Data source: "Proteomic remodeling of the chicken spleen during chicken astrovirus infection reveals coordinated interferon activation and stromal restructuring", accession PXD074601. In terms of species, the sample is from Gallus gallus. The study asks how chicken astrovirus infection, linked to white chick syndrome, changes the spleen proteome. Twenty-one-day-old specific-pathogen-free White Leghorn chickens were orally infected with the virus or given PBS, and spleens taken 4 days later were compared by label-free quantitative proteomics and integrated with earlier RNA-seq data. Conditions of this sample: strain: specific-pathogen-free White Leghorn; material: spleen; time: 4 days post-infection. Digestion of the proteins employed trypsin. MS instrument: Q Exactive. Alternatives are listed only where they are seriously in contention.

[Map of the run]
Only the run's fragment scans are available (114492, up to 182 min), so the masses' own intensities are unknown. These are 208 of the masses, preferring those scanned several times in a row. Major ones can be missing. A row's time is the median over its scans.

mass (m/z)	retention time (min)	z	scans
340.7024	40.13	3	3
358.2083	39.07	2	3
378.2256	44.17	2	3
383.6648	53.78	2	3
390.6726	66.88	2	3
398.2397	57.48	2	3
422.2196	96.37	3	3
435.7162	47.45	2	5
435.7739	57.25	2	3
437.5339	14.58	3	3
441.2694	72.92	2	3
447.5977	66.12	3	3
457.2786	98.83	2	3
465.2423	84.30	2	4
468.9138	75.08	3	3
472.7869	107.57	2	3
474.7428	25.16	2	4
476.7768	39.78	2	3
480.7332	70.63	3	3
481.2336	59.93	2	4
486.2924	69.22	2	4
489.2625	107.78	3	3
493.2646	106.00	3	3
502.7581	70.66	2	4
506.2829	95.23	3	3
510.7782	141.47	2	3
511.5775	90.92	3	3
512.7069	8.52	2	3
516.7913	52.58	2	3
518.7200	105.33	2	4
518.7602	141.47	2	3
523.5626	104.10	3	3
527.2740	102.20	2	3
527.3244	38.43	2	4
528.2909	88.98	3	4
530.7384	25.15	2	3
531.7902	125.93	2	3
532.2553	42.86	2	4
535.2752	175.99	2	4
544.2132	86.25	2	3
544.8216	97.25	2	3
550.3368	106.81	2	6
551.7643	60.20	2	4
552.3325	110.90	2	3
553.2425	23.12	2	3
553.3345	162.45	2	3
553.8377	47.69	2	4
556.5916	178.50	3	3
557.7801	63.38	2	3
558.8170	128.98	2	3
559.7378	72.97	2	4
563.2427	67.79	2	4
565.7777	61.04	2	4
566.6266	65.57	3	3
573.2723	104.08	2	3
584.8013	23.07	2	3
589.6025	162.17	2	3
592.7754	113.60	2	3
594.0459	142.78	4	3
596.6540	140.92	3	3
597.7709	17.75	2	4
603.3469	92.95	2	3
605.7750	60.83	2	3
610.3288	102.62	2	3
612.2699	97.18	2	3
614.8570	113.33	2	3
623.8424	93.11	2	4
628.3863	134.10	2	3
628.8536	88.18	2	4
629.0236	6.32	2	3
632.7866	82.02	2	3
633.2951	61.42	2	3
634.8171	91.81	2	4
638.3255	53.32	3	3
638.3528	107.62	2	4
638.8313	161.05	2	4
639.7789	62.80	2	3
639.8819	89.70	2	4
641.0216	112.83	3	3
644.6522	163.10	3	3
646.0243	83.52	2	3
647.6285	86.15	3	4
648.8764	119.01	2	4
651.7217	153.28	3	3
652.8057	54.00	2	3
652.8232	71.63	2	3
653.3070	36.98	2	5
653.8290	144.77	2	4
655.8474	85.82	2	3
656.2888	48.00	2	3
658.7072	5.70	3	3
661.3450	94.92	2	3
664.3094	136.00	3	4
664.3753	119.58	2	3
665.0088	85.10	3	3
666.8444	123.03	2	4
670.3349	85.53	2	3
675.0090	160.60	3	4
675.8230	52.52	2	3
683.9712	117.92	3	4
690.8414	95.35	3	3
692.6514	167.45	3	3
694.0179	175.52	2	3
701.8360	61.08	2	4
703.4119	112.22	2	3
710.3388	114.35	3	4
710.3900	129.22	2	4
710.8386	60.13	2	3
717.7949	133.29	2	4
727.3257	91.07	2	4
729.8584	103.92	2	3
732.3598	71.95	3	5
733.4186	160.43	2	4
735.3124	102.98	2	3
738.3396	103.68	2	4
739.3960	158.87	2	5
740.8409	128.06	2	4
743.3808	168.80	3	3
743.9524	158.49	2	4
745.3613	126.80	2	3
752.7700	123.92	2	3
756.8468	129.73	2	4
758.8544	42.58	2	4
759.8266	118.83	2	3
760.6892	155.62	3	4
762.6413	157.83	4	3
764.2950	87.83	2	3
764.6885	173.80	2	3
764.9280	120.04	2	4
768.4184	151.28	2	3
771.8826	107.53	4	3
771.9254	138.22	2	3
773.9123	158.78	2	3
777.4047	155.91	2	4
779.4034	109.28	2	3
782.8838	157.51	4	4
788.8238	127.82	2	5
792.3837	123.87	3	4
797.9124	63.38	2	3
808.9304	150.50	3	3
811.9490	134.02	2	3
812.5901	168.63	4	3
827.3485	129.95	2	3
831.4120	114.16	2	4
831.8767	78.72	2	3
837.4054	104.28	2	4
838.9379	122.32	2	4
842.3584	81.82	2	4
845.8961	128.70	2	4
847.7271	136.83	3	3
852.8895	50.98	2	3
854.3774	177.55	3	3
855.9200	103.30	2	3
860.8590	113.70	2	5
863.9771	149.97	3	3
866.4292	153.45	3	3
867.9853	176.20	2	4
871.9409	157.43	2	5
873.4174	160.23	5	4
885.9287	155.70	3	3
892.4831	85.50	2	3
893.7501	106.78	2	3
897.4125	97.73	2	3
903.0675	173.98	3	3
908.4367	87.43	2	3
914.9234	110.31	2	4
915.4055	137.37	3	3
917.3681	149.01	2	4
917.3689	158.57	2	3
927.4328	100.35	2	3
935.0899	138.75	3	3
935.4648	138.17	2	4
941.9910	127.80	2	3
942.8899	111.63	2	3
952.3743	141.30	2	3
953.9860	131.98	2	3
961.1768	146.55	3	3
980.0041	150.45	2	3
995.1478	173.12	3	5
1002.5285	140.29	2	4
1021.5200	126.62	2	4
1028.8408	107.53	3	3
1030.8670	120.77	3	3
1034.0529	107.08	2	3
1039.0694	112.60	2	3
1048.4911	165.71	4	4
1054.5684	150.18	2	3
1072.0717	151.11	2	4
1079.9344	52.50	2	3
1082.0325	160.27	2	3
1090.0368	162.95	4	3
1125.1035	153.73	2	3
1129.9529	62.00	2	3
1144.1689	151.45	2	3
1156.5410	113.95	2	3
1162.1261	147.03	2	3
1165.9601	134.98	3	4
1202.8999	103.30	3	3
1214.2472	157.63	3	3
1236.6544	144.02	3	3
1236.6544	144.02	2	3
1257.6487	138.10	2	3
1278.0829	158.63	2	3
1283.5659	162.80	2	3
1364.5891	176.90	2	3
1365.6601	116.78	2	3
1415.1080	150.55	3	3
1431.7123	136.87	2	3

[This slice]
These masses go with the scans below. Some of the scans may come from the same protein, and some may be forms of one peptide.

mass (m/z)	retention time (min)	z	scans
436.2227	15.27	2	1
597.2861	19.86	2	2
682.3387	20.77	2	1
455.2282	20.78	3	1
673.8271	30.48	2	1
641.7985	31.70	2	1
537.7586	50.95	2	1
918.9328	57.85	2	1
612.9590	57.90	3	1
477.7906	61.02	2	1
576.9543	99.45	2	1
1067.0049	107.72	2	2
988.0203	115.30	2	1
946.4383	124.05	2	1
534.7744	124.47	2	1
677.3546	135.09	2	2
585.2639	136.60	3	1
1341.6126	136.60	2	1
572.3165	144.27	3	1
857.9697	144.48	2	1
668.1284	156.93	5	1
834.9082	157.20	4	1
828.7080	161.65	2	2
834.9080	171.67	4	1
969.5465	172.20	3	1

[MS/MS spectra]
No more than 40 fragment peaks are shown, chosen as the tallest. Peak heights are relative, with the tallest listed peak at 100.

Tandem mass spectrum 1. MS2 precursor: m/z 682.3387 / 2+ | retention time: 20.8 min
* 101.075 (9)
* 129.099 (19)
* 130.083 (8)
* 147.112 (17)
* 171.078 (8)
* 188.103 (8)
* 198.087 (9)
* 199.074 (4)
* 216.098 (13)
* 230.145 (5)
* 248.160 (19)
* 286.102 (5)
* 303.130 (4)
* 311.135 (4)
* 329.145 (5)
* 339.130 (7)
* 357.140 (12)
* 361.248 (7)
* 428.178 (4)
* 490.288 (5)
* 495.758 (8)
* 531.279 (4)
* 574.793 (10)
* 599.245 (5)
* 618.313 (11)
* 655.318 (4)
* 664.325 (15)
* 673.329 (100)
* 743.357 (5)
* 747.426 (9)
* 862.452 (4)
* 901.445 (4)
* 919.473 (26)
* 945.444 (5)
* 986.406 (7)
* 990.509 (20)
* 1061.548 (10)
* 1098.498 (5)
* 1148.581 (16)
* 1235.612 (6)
ID: QSSAAGDKEELTK
Chance of being right: 99%
Protein: SRP receptor alpha subunit (SRPRA, A0A8V0ZYL0)
Assignments:
- 147.112: y1
- 188.103: a2
- 198.087: b2-H2O
- 199.074: b2-NH3
- 216.098: b2
- 248.160: y2
- 286.102: b3-NH3
- 303.130: b3
- 357.140: b4-NH3
- 361.248: y3
- 428.178: b5-NH3
- 490.288: y4
- 495.758: y9^2
- 531.279: y10^2
- 574.793: y11^2
- 599.245: b7-H2O
- 618.313: y12^2
- 673.329: parent-H2O^2
- 747.426: y6
- 862.452: y7
- 919.473: y8
- 986.406: b10-NH3
- 990.509: y9
- 1061.548: y10
- 1098.498: b11-H2O
- 1148.581: y11
- 1235.612: y12

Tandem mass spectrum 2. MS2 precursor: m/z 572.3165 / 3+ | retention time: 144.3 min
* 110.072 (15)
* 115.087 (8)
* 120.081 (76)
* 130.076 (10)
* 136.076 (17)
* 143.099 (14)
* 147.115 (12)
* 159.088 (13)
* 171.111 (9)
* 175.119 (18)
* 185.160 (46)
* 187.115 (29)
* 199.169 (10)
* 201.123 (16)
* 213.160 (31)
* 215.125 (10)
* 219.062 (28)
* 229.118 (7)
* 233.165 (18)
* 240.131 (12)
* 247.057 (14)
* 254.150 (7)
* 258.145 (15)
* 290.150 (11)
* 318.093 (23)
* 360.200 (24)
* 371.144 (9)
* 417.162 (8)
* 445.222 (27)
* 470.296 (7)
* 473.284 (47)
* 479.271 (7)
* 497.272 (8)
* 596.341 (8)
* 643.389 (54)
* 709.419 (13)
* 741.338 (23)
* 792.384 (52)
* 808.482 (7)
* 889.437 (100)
ID: LVVGTLGSVPC[+45.9877]AVLQGR
Chance of being right: 99%
Protein: Uncharacterized protein (A0A8V0X675)
Assignments:
- 171.111: internal LG
- 175.119: y1
- 213.160: b2
- 219.062: internal PC[+45.9877]-CO
- 247.057: internal PC[+45.9877]
- 258.145: internal VGT
- 318.093: internal PC[+45.9877]A
- 360.200: y3
- 417.162: internal VPC[+45.9877]A
- 445.222: y8^2
- 470.296: b5
- 473.284: y4
- 643.389: y6
- 709.419: b8-H2O
- 792.384: y7
- 808.482: b9-H2O
- 889.437: y8

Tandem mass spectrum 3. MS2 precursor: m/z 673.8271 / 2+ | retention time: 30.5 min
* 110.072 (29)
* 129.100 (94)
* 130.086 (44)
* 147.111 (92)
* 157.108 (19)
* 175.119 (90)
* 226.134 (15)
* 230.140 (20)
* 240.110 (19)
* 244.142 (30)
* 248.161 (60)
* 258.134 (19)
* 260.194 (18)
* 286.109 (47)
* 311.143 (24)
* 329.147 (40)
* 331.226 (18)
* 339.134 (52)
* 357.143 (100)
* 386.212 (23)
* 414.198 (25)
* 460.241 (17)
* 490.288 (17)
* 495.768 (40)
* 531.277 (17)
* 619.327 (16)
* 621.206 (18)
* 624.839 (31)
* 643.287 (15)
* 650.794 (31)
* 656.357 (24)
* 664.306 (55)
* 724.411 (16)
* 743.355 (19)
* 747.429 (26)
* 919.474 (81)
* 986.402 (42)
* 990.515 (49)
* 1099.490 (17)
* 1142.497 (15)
Against scan 1, this peptide measures about 17.02 Da lighter. Shared peaks include that scan's y1, y2, y4, y6, y8, y9, y9^2 and y10^2.
ID: [-17.0265]-QSSAAGDKEELTK
Chance of being right: 99%
Protein: SRP receptor alpha subunit (SRPRA, A0A8V0ZYL0)
Assignments:
- 130.086: y1-NH3
- 147.111: y1
- 248.161: y2
- 329.147: a4
- 339.134: b4-H2O
- 357.143: b4
- 460.241: y8^2
- 490.288: y4
- 495.768: y9^2
- 531.277: y10^2
- 619.327: y5
- 747.429: y6
- 919.474: y8
- 986.402: b10
- 990.515: y9
- 1099.490: b11

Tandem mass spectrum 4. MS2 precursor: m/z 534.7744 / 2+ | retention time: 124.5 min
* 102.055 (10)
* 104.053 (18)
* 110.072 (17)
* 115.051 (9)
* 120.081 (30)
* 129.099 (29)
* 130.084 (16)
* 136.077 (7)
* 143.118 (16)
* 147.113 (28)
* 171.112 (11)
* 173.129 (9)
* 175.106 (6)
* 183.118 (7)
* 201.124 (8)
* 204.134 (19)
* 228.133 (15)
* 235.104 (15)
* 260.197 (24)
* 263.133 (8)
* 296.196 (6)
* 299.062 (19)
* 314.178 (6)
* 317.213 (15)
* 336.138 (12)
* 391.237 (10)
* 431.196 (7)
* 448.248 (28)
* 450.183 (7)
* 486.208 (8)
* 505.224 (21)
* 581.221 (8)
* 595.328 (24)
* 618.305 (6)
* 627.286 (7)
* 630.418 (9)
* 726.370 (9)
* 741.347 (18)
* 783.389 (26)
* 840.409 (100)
ID: GGLGGMFGMLK picked at isotope +1
Chance of being right: 99%
Protein: SRP receptor alpha subunit (SRPRA, A0A8V0ZYL0)
Assignments:
- 104.053: Imm-M
- 115.051: b2
- 120.081: Imm-F
- 143.118: internal GL-CO
- 147.113: y1
- 171.112: internal GL
- 228.133: b3
- 260.197: y2
- 336.138: internal GMF
- 391.237: y3
- 595.328: y5
- 726.370: y6
- 783.389: y7
- 840.409: y8

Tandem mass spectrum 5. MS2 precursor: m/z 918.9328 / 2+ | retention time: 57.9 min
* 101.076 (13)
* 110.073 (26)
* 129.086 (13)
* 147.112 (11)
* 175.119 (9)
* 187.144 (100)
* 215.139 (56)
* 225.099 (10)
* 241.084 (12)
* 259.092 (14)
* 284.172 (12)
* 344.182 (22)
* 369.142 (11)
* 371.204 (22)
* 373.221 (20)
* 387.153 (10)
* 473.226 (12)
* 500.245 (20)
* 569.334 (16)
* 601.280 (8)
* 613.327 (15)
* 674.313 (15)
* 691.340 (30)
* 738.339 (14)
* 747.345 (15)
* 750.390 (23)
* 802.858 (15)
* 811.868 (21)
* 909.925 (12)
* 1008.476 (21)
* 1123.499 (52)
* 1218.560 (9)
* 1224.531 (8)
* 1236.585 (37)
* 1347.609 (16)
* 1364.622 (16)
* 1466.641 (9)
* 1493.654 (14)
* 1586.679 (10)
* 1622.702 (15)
ID: TLEEQLDEEHLESHK
Chance of being right: 99%
Protein: PALM2-AKAP2 fusion (PALM2AKAP2, A0A8V0XZE8)
Assignments:
- 110.073: Imm-H
- 147.112: y1
- 187.144: a2
- 215.139: b2
- 225.099: internal SH
- 259.092: internal EE
- 284.172: y2
- 344.182: b3
- 369.142: internal EEQ-H2O
- 371.204: y3
- 387.153: internal EEQ
- 473.226: b4
- 500.245: y4
- 601.280: b5
- 613.327: y5
- 674.313: y11-NH3^2
- 738.339: y12-H2O^2
- 747.345: y12^2
- 750.390: y6
- 802.858: y13-H2O^2
- 811.868: y13^2
- 909.925: parent-H2O^2
- 1008.476: y8
- 1123.499: y9
- 1218.560: y10-H2O
- 1224.531: b10
- 1236.585: y10
- 1347.609: y11-NH3
- 1364.622: y11
- 1466.641: b12
- 1622.702: y13

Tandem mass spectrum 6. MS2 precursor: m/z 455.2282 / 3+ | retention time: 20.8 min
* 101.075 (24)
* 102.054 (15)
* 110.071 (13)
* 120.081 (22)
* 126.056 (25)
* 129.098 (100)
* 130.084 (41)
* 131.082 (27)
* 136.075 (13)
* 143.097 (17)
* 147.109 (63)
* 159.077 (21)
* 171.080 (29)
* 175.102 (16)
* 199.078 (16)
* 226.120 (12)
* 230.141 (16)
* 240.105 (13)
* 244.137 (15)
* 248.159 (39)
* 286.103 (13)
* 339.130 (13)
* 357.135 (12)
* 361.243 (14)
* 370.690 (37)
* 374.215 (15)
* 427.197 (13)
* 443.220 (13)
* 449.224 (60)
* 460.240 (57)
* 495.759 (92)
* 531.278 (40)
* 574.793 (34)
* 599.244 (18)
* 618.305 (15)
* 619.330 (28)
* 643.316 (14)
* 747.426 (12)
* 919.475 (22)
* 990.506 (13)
Same neutral mass as scan 1, at another charge and at about the same time. Recurring here: scan 1's y3, y6, y8, y9, y9^2, y10^2, y11^2 and y12^2.
ID: QSSAAGDKEELTK
Chance of being right: 99%
Protein: SRP receptor alpha subunit (SRPRA, A0A8V0ZYL0)
Assignments:
- 102.054: Imm-E
- 131.082: internal SA-CO
- 159.077: internal SA
- 248.159: y2
- 286.103: b3-NH3
- 361.243: y3
- 374.215: y6^2
- 427.197: b5-H2O
- 449.224: parent-H2O^3
- 460.240: y8^2
- 495.759: y9^2
- 531.278: y10^2
- 574.793: y11^2
- 599.244: b7-H2O
- 618.305: y12^2
- 619.330: y5
- 747.426: y6
- 919.475: y8
- 990.506: y9

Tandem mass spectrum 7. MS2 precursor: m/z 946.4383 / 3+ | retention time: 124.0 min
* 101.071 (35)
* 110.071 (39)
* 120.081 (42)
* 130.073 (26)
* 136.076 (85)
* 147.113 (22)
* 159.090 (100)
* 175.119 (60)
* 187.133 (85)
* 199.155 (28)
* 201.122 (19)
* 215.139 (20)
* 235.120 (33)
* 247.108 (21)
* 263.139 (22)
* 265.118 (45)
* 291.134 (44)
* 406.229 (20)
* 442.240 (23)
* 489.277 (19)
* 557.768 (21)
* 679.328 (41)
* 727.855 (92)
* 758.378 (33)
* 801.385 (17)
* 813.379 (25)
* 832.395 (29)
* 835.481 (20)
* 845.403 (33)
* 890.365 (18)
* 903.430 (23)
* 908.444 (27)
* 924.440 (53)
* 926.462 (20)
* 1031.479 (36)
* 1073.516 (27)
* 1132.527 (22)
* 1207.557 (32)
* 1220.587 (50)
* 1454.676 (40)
ID: RAVDFQDAQTYADDN[+0.9840]SLLFMETSAK
Chance of being right: 45%
Could also be: RAVDFQDAQTYADDNSLLFMETSAK picked at isotope +1 (confidence 45%)
Protein: Ras-related protein Rab-5C (RAB5C, Q98932)
Assignments for the leading candidate:
- 101.071: Imm-Q
- 120.081: Imm-F
- 136.076: Imm-Y
- 147.113: y1
- 201.122: y2-NH3
- 406.229: y4
- 442.240: b4
- 557.768: b10-H2O^2
- 813.379: y7
- 832.395: b7
- 903.430: b8
- 908.444: y8-H2O
- 926.462: y8
- 1031.479: b9
- 1132.527: b10

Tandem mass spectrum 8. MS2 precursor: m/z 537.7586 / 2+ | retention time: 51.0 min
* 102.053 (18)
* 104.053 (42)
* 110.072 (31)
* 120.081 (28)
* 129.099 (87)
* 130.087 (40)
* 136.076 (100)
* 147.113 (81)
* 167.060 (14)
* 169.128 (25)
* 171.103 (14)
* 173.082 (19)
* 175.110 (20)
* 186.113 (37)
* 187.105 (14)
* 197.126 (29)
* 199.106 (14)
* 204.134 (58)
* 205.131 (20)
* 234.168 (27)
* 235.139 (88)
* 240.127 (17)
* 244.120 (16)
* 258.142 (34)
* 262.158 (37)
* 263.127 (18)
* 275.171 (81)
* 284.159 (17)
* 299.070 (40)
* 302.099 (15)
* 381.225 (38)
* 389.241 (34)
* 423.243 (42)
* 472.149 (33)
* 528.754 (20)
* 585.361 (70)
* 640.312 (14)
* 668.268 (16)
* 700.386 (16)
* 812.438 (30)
ID: QDMDPVLEK
Chance of being right: 99%
Protein: SRP receptor alpha subunit (SRPRA, A0A8V0ZYL0)
Assignments:
- 102.053: Imm-E
- 104.053: Imm-M
- 130.087: y1-NH3
- 147.113: y1
- 258.142: y2-H2O
- 389.241: y3
- 472.149: b4-H2O
- 528.754: parent-H2O^2
- 585.361: y5
- 668.268: b6-H2O
- 700.386: y6

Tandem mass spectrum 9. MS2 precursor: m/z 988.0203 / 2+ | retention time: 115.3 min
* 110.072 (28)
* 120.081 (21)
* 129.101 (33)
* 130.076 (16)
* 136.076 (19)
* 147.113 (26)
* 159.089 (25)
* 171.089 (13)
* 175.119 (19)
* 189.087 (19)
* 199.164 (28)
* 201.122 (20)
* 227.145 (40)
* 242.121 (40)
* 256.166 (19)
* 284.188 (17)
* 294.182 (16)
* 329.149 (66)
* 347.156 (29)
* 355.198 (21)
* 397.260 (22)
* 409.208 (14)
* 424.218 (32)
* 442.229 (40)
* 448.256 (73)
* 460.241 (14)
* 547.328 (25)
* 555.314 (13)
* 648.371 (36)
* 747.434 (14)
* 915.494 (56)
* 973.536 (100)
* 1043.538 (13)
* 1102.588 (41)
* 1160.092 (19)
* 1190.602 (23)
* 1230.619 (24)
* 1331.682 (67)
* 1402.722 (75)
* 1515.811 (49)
ID: STASILATQEPEVTVGPFK
Chance of being right: 99%
Protein: PALM2-AKAP2 fusion (PALM2AKAP2, A0A8V0XZE8)
Assignments:
- 120.081: Imm-F
- 129.101: y1-H2O
- 147.113: y1
- 189.087: b2
- 201.122: internal SI
- 294.182: y2
- 329.149: b4-H2O
- 347.156: b4
- 355.198: internal TVGP
- 442.229: b5-H2O
- 448.256: y4
- 460.241: b5
- 547.328: y5
- 555.314: b6-H2O
- 648.371: y6
- 747.434: y7
- 973.536: y9
- 1102.588: y10
- 1331.682: y12
- 1402.722: y13
- 1515.811: y14

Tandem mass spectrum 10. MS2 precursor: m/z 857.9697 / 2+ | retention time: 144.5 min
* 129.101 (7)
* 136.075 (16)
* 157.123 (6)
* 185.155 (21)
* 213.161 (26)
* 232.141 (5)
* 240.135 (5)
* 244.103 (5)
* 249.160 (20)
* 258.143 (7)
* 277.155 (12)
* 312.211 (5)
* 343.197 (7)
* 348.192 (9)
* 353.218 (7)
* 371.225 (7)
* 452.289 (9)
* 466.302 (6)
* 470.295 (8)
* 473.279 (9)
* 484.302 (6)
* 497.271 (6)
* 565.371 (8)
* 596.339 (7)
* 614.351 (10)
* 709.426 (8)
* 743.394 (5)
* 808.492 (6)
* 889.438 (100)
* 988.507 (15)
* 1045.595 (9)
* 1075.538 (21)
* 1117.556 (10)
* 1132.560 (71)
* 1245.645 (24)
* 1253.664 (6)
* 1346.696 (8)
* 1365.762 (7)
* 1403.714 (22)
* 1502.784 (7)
Same neutral mass as scan 2, in a different charge state and at about the same time. Recurring here: scan 2's b2, b5, y4 and y8.
ID: LVVGTLGSVPC[+45.9877]AVLQGR
Chance of being right: 99%
Protein: Uncharacterized protein (A0A8V0X675)
Assignments:
- 213.161: b2
- 232.141: y2
- 240.135: internal VGT-H2O
- 258.143: internal VGT
- 452.289: b5-H2O
- 470.295: b5
- 473.279: y4
- 565.371: b6-H2O
- 709.426: b8-H2O
- 808.492: b9-H2O
- 889.438: y8
- 988.507: y9
- 1075.538: y10
- 1132.560: y11
- 1245.645: y12
- 1346.696: y13
- 1403.714: y14
- 1502.784: y15
Probable co-eluting peptide: YIAIASTTVETADPEKEIKPALDLLEPIEQK [z=4] - b2 277.155, b3 348.192, y5 614.351, y6 743.394, y12 1365.762

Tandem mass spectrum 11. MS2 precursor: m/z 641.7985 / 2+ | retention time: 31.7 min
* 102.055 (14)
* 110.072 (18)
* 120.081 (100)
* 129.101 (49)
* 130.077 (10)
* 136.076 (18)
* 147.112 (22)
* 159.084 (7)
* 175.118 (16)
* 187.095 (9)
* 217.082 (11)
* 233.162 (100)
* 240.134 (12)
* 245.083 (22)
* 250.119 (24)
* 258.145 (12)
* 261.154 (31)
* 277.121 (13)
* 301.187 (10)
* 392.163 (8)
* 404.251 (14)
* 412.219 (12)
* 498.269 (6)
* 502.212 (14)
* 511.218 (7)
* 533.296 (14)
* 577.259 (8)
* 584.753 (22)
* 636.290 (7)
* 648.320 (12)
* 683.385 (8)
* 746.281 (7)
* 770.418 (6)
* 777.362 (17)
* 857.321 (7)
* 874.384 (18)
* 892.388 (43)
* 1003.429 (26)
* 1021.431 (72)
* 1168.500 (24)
ID: LFEDEDEKEK picked at isotope +1
Chance of being right: 99%
Protein: PALM2-AKAP2 fusion (PALM2AKAP2, A0A8V0XZE8)
Assignments:
- 102.055: Imm-E
- 120.081: Imm-F
- 129.101: y1-H2O
- 147.112: y1
- 233.162: a2
- 258.145: y2-H2O
- 404.251: y3
- 502.212: y8-H2O^2
- 511.218: y8^2
- 533.296: y4
- 584.753: y9^2
- 648.320: y5
- 777.362: y6
- 874.384: y7-H2O
- 892.388: y7
- 1003.429: y8-H2O
- 1021.431: y8
- 1168.500: y9

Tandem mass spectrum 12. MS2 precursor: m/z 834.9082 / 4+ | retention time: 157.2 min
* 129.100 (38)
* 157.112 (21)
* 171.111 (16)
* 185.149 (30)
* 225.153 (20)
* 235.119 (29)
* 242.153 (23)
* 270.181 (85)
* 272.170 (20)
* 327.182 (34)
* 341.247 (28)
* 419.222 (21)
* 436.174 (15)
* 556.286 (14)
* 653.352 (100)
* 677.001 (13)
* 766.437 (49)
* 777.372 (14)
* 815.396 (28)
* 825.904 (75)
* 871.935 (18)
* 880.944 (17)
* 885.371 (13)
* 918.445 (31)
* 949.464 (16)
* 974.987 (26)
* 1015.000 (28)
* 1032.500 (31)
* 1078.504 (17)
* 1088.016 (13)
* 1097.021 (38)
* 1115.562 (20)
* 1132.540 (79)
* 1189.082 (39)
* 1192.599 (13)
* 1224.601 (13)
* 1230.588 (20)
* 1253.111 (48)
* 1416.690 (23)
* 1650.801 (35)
ID: VGLVC[+45.9877]GSGLGALAEDLGQPHSVDYADIPHFPR
Chance of being right: 99%
Protein: Uncharacterized protein (A0A8V0X675)
Assignments:
- 129.100: a2
- 171.111: internal GL
- 235.119: internal PH
- 270.181: b3
- 272.170: y2
- 327.182: y5^2
- 653.352: y5
- 766.437: y6
- 777.372: y13^2
- 825.904: y14^2
- 918.445: y16^2
- 974.987: y17^2
- 1032.500: y18^2
- 1088.016: y19-H2O^2
- 1097.021: y19^2
- 1115.562: y9
- 1132.540: y20^2
- 1189.082: y21^2
- 1224.601: y22^2
- 1230.588: y10
- 1253.111: y23^2
- 1416.690: y12
- 1650.801: y14

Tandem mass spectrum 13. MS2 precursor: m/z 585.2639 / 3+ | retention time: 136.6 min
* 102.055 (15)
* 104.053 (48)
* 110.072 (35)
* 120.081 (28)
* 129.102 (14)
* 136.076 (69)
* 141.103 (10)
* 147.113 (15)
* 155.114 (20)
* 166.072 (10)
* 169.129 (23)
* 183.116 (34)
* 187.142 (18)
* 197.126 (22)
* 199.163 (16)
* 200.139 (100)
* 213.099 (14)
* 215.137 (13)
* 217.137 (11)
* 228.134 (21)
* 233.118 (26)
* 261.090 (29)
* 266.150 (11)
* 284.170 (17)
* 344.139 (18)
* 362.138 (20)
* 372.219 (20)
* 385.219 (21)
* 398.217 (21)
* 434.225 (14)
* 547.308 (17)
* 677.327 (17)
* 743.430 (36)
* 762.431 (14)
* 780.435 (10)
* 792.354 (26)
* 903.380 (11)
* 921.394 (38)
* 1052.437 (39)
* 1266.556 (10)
ID: NLMETLMEDYETHK
Chance of being right: 99%
Protein: PALM2-AKAP2 fusion (PALM2AKAP2, A0A8V0XZE8)
Assignments:
- 102.055: Imm-E
- 104.053: Imm-M
- 110.072: Imm-H
- 129.102: y1-H2O
- 136.076: Imm-Y
- 147.113: y1
- 200.139: a2
- 228.134: b2
- 261.090: internal ME
- 284.170: y2
- 362.138: internal MET
- 385.219: y3
- 677.327: y5
- 792.354: y6
- 903.380: y7-H2O
- 921.394: y7
- 1052.437: y8
- 1266.556: y10

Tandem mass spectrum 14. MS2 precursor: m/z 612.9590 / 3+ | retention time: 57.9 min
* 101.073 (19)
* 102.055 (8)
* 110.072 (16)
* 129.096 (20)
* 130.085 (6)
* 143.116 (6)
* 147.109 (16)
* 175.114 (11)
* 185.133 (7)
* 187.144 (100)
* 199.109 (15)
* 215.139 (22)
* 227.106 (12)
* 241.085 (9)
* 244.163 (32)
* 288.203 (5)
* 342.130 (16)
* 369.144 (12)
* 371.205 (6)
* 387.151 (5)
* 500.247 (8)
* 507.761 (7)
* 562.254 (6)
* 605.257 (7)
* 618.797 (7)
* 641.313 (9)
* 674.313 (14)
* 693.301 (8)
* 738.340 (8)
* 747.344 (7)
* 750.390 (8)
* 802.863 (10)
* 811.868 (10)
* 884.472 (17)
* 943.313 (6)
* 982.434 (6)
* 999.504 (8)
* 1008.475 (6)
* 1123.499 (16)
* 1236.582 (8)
The same neutral mass as scan 5, at another charge and at about the same time. The peaks in common include that scan's y3, y4, y6, y8, y9, y10, y12^2 and y13^2.
ID: TLEEQLDEEHLESHK
Chance of being right: 99%
Protein: PALM2-AKAP2 fusion (PALM2AKAP2, A0A8V0XZE8)
Assignments:
- 102.055: Imm-E
- 110.072: Imm-H
- 130.085: y1-NH3
- 187.144: a2
- 215.139: b2
- 371.205: y3
- 387.151: internal EEQ
- 500.247: y4
- 562.254: y9^2
- 618.797: y10^2
- 674.313: y11-NH3^2
- 738.340: y12-H2O^2
- 747.344: y12^2
- 750.390: y6
- 802.863: y13-H2O^2
- 811.868: y13^2
- 1008.475: y8
- 1123.499: y9
- 1236.582: y10

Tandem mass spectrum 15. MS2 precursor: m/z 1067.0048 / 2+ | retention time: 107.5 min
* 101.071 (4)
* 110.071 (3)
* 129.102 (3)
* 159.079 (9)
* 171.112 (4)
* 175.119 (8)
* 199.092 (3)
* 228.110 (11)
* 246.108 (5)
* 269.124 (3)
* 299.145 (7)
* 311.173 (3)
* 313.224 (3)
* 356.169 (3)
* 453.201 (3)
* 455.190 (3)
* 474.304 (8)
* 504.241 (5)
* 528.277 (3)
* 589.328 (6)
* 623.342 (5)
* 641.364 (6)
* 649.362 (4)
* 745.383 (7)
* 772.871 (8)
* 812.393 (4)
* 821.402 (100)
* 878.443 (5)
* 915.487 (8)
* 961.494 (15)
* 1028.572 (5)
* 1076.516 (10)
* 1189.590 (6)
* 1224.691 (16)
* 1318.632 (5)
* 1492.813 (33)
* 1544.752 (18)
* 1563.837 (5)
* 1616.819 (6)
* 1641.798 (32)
ID: SASASSPPEELDSGLDDLSVR picked at isotope +1
Chance of being right: 99%
Protein: PALM2-AKAP2 fusion (PALM2AKAP2, A0A8V0XZE8)
Assignments:
- 159.079: b2
- 171.112: internal GL
- 175.119: y1
- 246.108: b3
- 453.201: internal PPEE
- 474.304: y4
- 589.328: y5
- 772.871: y14^2
- 812.393: y15-H2O^2
- 821.402: y15^2
- 961.494: y9
- 1076.516: y10
- 1189.590: y11
- 1318.632: y12
- 1544.752: y14
- 1641.798: y15

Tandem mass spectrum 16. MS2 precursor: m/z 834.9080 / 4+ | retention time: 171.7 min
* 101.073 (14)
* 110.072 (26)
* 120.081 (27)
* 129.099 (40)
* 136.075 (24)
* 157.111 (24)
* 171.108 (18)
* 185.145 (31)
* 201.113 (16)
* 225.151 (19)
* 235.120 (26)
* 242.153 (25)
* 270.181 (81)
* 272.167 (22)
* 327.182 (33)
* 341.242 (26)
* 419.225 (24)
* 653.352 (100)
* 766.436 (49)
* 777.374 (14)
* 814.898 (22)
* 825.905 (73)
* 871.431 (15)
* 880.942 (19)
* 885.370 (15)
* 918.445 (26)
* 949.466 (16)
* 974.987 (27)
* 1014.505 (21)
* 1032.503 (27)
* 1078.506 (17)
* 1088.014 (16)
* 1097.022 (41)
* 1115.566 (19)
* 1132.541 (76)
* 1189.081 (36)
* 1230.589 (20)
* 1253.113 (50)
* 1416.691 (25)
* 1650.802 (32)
The same precursor as scan 12, but 14 min later. Recurring here: scan 12's y14^2, y16^2, y17^2, y18^2, y19^2, y20^2, y21^2 and y23^2.
ID: VGLVC[+45.9877]GSGLGALAEDLGQPHSVDYADIPHFPR
Chance of being right: 99%
Protein: Uncharacterized protein (A0A8V0X675)
Assignments:
- 110.072: Imm-H
- 120.081: Imm-F
- 136.075: Imm-Y
- 235.120: internal PH
- 270.181: b3
- 327.182: y5^2
- 653.352: y5
- 766.436: y6
- 777.374: y13^2
- 825.905: y14^2
- 918.445: y16^2
- 974.987: y17^2
- 1032.503: y18^2
- 1088.014: y19-H2O^2
- 1097.022: y19^2
- 1115.566: y9
- 1132.541: y20^2
- 1189.081: y21^2
- 1230.589: y10
- 1253.113: y23^2
- 1416.691: y12
- 1650.802: y14

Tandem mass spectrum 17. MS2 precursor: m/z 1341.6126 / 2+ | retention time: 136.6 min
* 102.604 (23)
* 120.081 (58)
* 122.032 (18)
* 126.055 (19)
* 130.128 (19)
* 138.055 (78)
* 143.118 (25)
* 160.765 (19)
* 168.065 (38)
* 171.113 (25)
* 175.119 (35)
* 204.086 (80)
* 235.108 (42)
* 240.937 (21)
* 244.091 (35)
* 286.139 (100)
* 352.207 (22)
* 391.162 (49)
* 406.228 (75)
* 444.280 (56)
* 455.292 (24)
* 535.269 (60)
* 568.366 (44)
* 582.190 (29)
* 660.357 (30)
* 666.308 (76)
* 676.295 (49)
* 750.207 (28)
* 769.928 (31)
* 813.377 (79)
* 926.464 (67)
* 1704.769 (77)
ID: AVDFQDAQTYADDNSLLFMETSAK picked at isotope +2
Chance of being right: 90%
Protein: Ras-related protein Rab-5C (RAB5C, Q98932)
Assignments:
- 120.081: Imm-F
- 143.118: a2
- 171.113: b2
- 235.108: internal YA
- 244.091: internal QD
- 286.139: b3
- 391.162: internal DFQ
- 406.228: y4
- 535.269: y5
- 666.308: y6
- 676.295: b6
- 813.377: y7
- 926.464: y8
- 1704.769: y15

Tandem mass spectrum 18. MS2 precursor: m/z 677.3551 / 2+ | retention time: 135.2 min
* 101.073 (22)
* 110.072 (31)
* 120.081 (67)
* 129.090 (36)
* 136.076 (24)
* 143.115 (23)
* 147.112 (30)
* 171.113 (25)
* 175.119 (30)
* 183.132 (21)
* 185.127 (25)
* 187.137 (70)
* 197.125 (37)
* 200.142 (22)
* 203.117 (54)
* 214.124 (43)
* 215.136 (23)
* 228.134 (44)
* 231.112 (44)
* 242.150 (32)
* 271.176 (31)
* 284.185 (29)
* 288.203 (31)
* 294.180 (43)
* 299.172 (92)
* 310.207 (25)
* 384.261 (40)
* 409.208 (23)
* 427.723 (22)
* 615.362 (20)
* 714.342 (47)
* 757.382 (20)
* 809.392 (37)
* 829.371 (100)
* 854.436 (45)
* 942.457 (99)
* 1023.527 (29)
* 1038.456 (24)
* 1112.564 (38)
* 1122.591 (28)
ID: GALGILN[+0.9840]GTFDFK
Chance of being right: 99%
Protein: SRP receptor alpha subunit (SRPRA, A0A8V0ZYL0)
Assignments:
- 120.081: Imm-F
- 147.112: y1
- 242.150: b3
- 271.176: a4
- 294.180: y2
- 299.172: b4
- 409.208: y3
- 714.342: y6
- 829.371: y7
- 942.457: y8
- 1112.564: y10

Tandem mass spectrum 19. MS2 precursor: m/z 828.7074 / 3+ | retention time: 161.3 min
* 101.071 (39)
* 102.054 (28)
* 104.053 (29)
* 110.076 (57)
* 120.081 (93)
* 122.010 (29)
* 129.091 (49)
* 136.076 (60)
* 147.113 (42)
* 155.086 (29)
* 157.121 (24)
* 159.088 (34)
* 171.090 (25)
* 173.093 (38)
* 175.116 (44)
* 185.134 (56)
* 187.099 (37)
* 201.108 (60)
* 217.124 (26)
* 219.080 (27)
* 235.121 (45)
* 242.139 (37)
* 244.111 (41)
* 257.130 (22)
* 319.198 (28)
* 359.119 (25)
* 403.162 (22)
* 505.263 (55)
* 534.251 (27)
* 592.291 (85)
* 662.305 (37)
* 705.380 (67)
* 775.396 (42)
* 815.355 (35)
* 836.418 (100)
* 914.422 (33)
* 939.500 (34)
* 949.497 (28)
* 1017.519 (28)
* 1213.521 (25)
ID: no reliable match
A peptide near this m/z would explain some peaks: AEGSDVANAVLDGADC[+45.9877]IMLSGETAK [z=3] - y1 147.113, y3 319.198, y5 505.263, y6 592.291, y7 705.380, b9 815.355, y8 836.418, b10 914.422, y9 949.497, y11 1213.521

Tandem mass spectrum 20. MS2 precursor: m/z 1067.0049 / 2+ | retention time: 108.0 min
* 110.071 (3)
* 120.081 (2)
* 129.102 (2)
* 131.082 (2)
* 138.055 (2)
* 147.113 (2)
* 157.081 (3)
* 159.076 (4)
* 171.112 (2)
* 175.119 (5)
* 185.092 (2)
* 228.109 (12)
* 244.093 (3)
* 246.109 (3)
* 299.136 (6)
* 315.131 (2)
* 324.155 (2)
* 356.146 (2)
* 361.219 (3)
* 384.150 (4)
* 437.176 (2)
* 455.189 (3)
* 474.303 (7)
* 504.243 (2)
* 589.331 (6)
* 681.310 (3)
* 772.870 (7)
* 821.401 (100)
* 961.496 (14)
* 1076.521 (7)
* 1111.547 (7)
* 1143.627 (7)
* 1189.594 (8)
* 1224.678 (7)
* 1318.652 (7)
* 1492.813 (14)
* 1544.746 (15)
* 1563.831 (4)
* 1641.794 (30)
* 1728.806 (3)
ID: SASASSPPEELDSGLDDLSVR picked at isotope +1
Chance of being right: 99%
Protein: PALM2-AKAP2 fusion (PALM2AKAP2, A0A8V0XZE8)
Assignments:
- 131.082: a2
- 159.076: b2
- 171.112: internal GL
- 175.119: y1
- 185.092: internal SP
- 246.109: b3
- 299.136: b4-H2O
- 324.155: internal PPE
- 356.146: internal PEE
- 361.219: y3
- 474.303: y4
- 589.331: y5
- 681.310: internal PPEELD
- 772.870: y14^2
- 821.401: y15^2
- 961.496: y9
- 1076.521: y10
- 1189.594: y11
- 1318.652: y12
- 1544.746: y14
- 1641.794: y15

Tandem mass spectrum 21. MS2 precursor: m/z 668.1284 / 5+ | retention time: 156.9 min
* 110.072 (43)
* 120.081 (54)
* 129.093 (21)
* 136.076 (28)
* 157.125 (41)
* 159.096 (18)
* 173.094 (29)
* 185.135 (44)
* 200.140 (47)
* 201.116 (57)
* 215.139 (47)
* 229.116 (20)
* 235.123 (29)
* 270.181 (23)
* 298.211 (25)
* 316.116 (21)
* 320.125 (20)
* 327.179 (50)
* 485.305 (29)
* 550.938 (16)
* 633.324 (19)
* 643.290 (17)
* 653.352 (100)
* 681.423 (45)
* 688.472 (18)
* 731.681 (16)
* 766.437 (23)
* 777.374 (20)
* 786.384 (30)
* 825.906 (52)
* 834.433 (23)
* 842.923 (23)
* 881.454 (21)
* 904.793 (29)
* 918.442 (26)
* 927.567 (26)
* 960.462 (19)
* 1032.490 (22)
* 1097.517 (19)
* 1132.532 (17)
Same neutral mass as scan 12, at another charge and at about the same time. Shared peaks include scan 12's y5, y5^2, y6, y13^2, y14^2, y16^2, y18^2 and y20^2.
ID: VGLVC[+45.9877]GSGLGALAEDLGQPHSVDYADIPHFPR
Chance of being right: 90%
Protein: Uncharacterized protein (A0A8V0X675)
Assignments:
- 110.072: Imm-H
- 120.081: Imm-F
- 136.076: Imm-Y
- 229.116: internal DL
- 270.181: b3
- 316.116: internal AED
- 327.179: y5^2
- 550.938: y14^3
- 653.352: y5
- 731.681: y19^3
- 766.437: y6
- 777.374: y13^2
- 825.906: y14^2
- 881.454: y7
- 918.442: y16^2
- 960.462: b11
- 1032.490: y18^2
- 1132.532: y20^2

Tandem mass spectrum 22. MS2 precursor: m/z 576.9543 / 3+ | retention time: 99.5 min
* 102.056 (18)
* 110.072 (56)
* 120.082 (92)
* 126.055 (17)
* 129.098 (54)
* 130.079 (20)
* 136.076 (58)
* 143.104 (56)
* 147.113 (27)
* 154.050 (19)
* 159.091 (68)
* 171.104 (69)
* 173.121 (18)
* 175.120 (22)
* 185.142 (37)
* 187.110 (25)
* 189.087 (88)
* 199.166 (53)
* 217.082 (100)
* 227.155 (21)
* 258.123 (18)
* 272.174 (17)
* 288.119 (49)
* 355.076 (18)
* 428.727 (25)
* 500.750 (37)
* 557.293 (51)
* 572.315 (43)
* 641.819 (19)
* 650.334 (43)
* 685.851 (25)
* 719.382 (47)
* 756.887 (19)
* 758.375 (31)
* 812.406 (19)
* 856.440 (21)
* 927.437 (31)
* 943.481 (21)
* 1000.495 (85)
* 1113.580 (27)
ID: SEAAAWLGSHFGGVSPR
Chance of being right: 99%
Protein: Uncharacterized protein (A0A8V0X675)
Assignments:
- 102.056: Imm-E
- 110.072: Imm-H
- 120.082: Imm-F
- 159.091: Imm-W
- 175.120: y1
- 189.087: a2
- 217.082: b2
- 258.123: internal AW
- 272.174: y2
- 288.119: b3
- 428.727: y8^2
- 500.750: y10^2
- 557.293: y11^2
- 572.315: y6
- 641.819: y12-NH3^2
- 650.334: y12^2
- 685.851: y13^2
- 719.382: y7
- 756.887: y15^2
- 812.406: y16-H2O^2
- 856.440: y8
- 943.481: y9
- 1000.495: y10
- 1113.580: y11

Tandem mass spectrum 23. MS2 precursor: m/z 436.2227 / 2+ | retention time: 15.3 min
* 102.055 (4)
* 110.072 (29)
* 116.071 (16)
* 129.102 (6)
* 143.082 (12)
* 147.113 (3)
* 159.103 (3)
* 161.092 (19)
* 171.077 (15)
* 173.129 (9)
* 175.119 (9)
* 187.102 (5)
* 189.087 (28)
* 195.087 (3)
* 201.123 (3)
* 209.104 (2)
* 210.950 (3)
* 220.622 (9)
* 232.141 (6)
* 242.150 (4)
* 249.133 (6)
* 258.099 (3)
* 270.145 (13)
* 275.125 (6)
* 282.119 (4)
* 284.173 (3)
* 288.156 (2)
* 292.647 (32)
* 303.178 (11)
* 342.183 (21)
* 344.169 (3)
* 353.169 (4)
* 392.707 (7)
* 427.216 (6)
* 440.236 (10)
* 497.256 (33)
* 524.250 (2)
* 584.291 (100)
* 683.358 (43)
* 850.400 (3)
ID: STVSGHAGR
Chance of being right: 99%
Protein: Uncharacterized protein (A0A8V0X675)
Assignments:
- 110.072: Imm-H
- 161.092: a2
- 171.077: b2-H2O
- 173.129: internal TV-CO
- 175.119: y1
- 189.087: b2
- 195.087: internal GH
- 201.123: internal TV
- 209.104: internal HA
- 220.622: y4^2
- 232.141: y2
- 249.133: y5^2
- 270.145: b3-H2O
- 282.119: internal SGH
- 288.156: b3
- 292.647: y6^2
- 303.178: y3
- 342.183: y7^2
- 392.707: y8^2
- 427.216: parent-H2O^2
- 440.236: y4
- 497.256: y5
- 584.291: y6
- 683.358: y7

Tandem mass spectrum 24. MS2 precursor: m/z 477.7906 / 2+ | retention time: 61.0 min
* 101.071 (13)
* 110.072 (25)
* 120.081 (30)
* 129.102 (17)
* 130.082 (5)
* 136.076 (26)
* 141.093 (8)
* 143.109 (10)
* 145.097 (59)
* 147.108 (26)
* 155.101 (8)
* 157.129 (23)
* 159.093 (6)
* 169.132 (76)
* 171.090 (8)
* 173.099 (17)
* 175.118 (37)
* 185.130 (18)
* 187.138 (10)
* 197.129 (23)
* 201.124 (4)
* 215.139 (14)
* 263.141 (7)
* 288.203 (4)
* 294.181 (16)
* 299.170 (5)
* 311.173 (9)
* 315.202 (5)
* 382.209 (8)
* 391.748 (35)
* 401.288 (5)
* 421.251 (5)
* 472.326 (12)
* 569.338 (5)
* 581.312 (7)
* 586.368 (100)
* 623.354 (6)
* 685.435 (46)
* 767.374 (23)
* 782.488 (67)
ID: TAPVNALIR
Chance of being right: 99%
Protein: SRP receptor alpha subunit (SRPRA, A0A8V0ZYL0)
Assignments:
- 145.097: a2
- 169.132: internal PV-CO
- 175.118: y1
- 185.130: internal AL
- 197.129: internal PV
- 288.203: y2
- 299.170: internal NAL
- 311.173: internal PVN
- 382.209: internal APVN
- 391.748: y7^2
- 401.288: y3
- 472.326: y4
- 569.338: y5-NH3
- 586.368: y5
- 685.435: y6
- 782.488: y7

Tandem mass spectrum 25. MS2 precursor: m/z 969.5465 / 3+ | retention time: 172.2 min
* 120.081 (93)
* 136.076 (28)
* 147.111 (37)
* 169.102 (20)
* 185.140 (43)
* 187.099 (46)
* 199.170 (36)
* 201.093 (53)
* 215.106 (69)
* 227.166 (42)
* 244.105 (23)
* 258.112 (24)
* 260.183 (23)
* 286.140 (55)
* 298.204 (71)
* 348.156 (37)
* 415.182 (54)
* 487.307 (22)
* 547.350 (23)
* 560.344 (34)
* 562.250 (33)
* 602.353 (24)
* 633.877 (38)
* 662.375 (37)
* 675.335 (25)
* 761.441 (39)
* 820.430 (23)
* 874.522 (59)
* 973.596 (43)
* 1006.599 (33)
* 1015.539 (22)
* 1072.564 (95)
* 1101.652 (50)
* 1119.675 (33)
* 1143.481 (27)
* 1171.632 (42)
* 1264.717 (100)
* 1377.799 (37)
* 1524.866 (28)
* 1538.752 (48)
ID: LIAVNAPDLVLFVGEALVGNEAVDQLVK
Chance of being right: 90%
Protein: SRP receptor alpha subunit (SRPRA, A0A8V0ZYL0)
Assignments:
- 120.081: Imm-F
- 147.111: y1
- 602.353: y5
- 662.375: b7-NH3
- 1006.599: b10
- 1015.539: y9
- 1072.564: y10
- 1101.652: b11-H2O
- 1119.675: b11
- 1171.632: y11
Probable co-eluting peptide: DVAEFLYQVLVDSTVLK [z=2] - b3 286.140, b4 415.182, b5 562.250, b6 675.335, y7 761.441, y8 874.522, y9 973.596, y11 1264.717, y12 1377.799, y13 1524.866

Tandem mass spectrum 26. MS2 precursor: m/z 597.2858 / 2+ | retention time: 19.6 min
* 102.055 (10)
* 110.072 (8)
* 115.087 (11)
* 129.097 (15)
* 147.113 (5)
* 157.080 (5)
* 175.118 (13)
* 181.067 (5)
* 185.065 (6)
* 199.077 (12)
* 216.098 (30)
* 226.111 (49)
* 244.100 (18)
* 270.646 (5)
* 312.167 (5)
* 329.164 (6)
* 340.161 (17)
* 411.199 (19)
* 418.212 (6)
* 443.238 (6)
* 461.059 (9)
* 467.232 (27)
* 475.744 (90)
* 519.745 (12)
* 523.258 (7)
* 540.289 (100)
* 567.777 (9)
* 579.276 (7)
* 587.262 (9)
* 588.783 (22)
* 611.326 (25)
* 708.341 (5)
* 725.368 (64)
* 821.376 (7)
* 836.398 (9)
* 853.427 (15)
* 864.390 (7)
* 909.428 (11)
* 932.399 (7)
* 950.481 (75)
ID: NEPQNAPGGPGR
Chance of being right: 99%
Protein: Ras-related protein Rab-5C (RAB5C, Q98932)
Assignments:
- 102.055: Imm-E
- 175.118: y1
- 216.098: a2
- 270.646: y6^2
- 312.167: y3-NH3
- 340.161: internal PQN
- 411.199: internal PQNA
- 443.238: y5
- 467.232: y10-NH3^2
- 475.744: y10^2
- 523.258: y6-NH3
- 540.289: y6
- 611.326: y7
- 708.341: y8-NH3
- 725.368: y8
- 836.398: y9-NH3
- 853.427: y9
- 950.481: y10

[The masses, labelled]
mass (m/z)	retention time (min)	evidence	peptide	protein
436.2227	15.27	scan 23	STVSGHAGR	Uncharacterized protein (A0A8V0X675)
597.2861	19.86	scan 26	NEPQNAPGGPGR	RAB5C
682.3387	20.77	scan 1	QSSAAGDKEELTK	SRPRA
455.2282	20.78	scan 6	QSSAAGDKEELTK	SRPRA
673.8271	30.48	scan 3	[-17.0265]-QSSAAGDKEELTK	SRPRA
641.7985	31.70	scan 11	LFEDEDEKEK picked at isotope +1	PALM2AKAP2
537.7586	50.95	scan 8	QDMDPVLEK	SRPRA
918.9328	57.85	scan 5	TLEEQLDEEHLESHK	PALM2AKAP2
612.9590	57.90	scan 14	TLEEQLDEEHLESHK	PALM2AKAP2
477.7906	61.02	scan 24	TAPVNALIR	SRPRA
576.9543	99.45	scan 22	SEAAAWLGSHFGGVSPR	Uncharacterized protein (A0A8V0X675)
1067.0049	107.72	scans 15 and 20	SASASSPPEELDSGLDDLSVR picked at isotope +1	PALM2AKAP2
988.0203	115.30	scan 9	STASILATQEPEVTVGPFK	PALM2AKAP2
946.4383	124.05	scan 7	RAVDFQDAQTYADDN[+0.9840]SLLFMETSAK (uncertain)	RAB5C
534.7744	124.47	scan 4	GGLGGMFGMLK picked at isotope +1	SRPRA
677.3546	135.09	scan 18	GALGILN[+0.9840]GTFDFK	SRPRA
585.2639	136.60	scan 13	NLMETLMEDYETHK	PALM2AKAP2
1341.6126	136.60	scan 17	AVDFQDAQTYADDNSLLFMETSAK picked at isotope +2	RAB5C
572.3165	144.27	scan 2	LVVGTLGSVPC[+45.9877]AVLQGR	Uncharacterized protein (A0A8V0X675)
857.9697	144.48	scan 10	LVVGTLGSVPC[+45.9877]AVLQGR	Uncharacterized protein (A0A8V0X675)
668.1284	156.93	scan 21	VGLVC[+45.9877]GSGLGALAEDLGQPHSVDYADIPHFPR	Uncharacterized protein (A0A8V0X675)
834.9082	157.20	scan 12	VGLVC[+45.9877]GSGLGALAEDLGQPHSVDYADIPHFPR	Uncharacterized protein (A0A8V0X675)
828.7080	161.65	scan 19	unassigned	-
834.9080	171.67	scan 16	VGLVC[+45.9877]GSGLGALAEDLGQPHSVDYADIPHFPR	Uncharacterized protein (A0A8V0X675)
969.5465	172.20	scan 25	LIAVNAPDLVLFVGEALVGNEAVDQLVK	SRPRA

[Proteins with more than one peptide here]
- Scans 1, 3, 4, 6, 8, 18, 24 and 25: 6 peptides of SRP receptor alpha subunit (SRPRA, A0A8V0ZYL0). These scans cover residues 29-37, 105-117, 195-207, 321-331, 342-350 and 544-571 of its 734 residues.
- Scans 2, 10, 12, 16, 21, 22 and 23: 4 peptides of Uncharacterized protein (A0A8V0X675). These scans cover residues 199-273 of its 287 residues.
- Scans 5, 9, 11, 13, 14, 15 and 20: 5 peptides of PALM2-AKAP2 fusion (PALM2AKAP2, A0A8V0XZE8). These scans cover residues 235-244, 290-304, 494-514, 726-744 and 838-851 of its 892 residues.
- Scans 7, 17 and 26: 3 peptides of Ras-related protein Rab-5C (RAB5C, Q98932). These scans cover residues 142-166 and 185-196 of its 216 residues.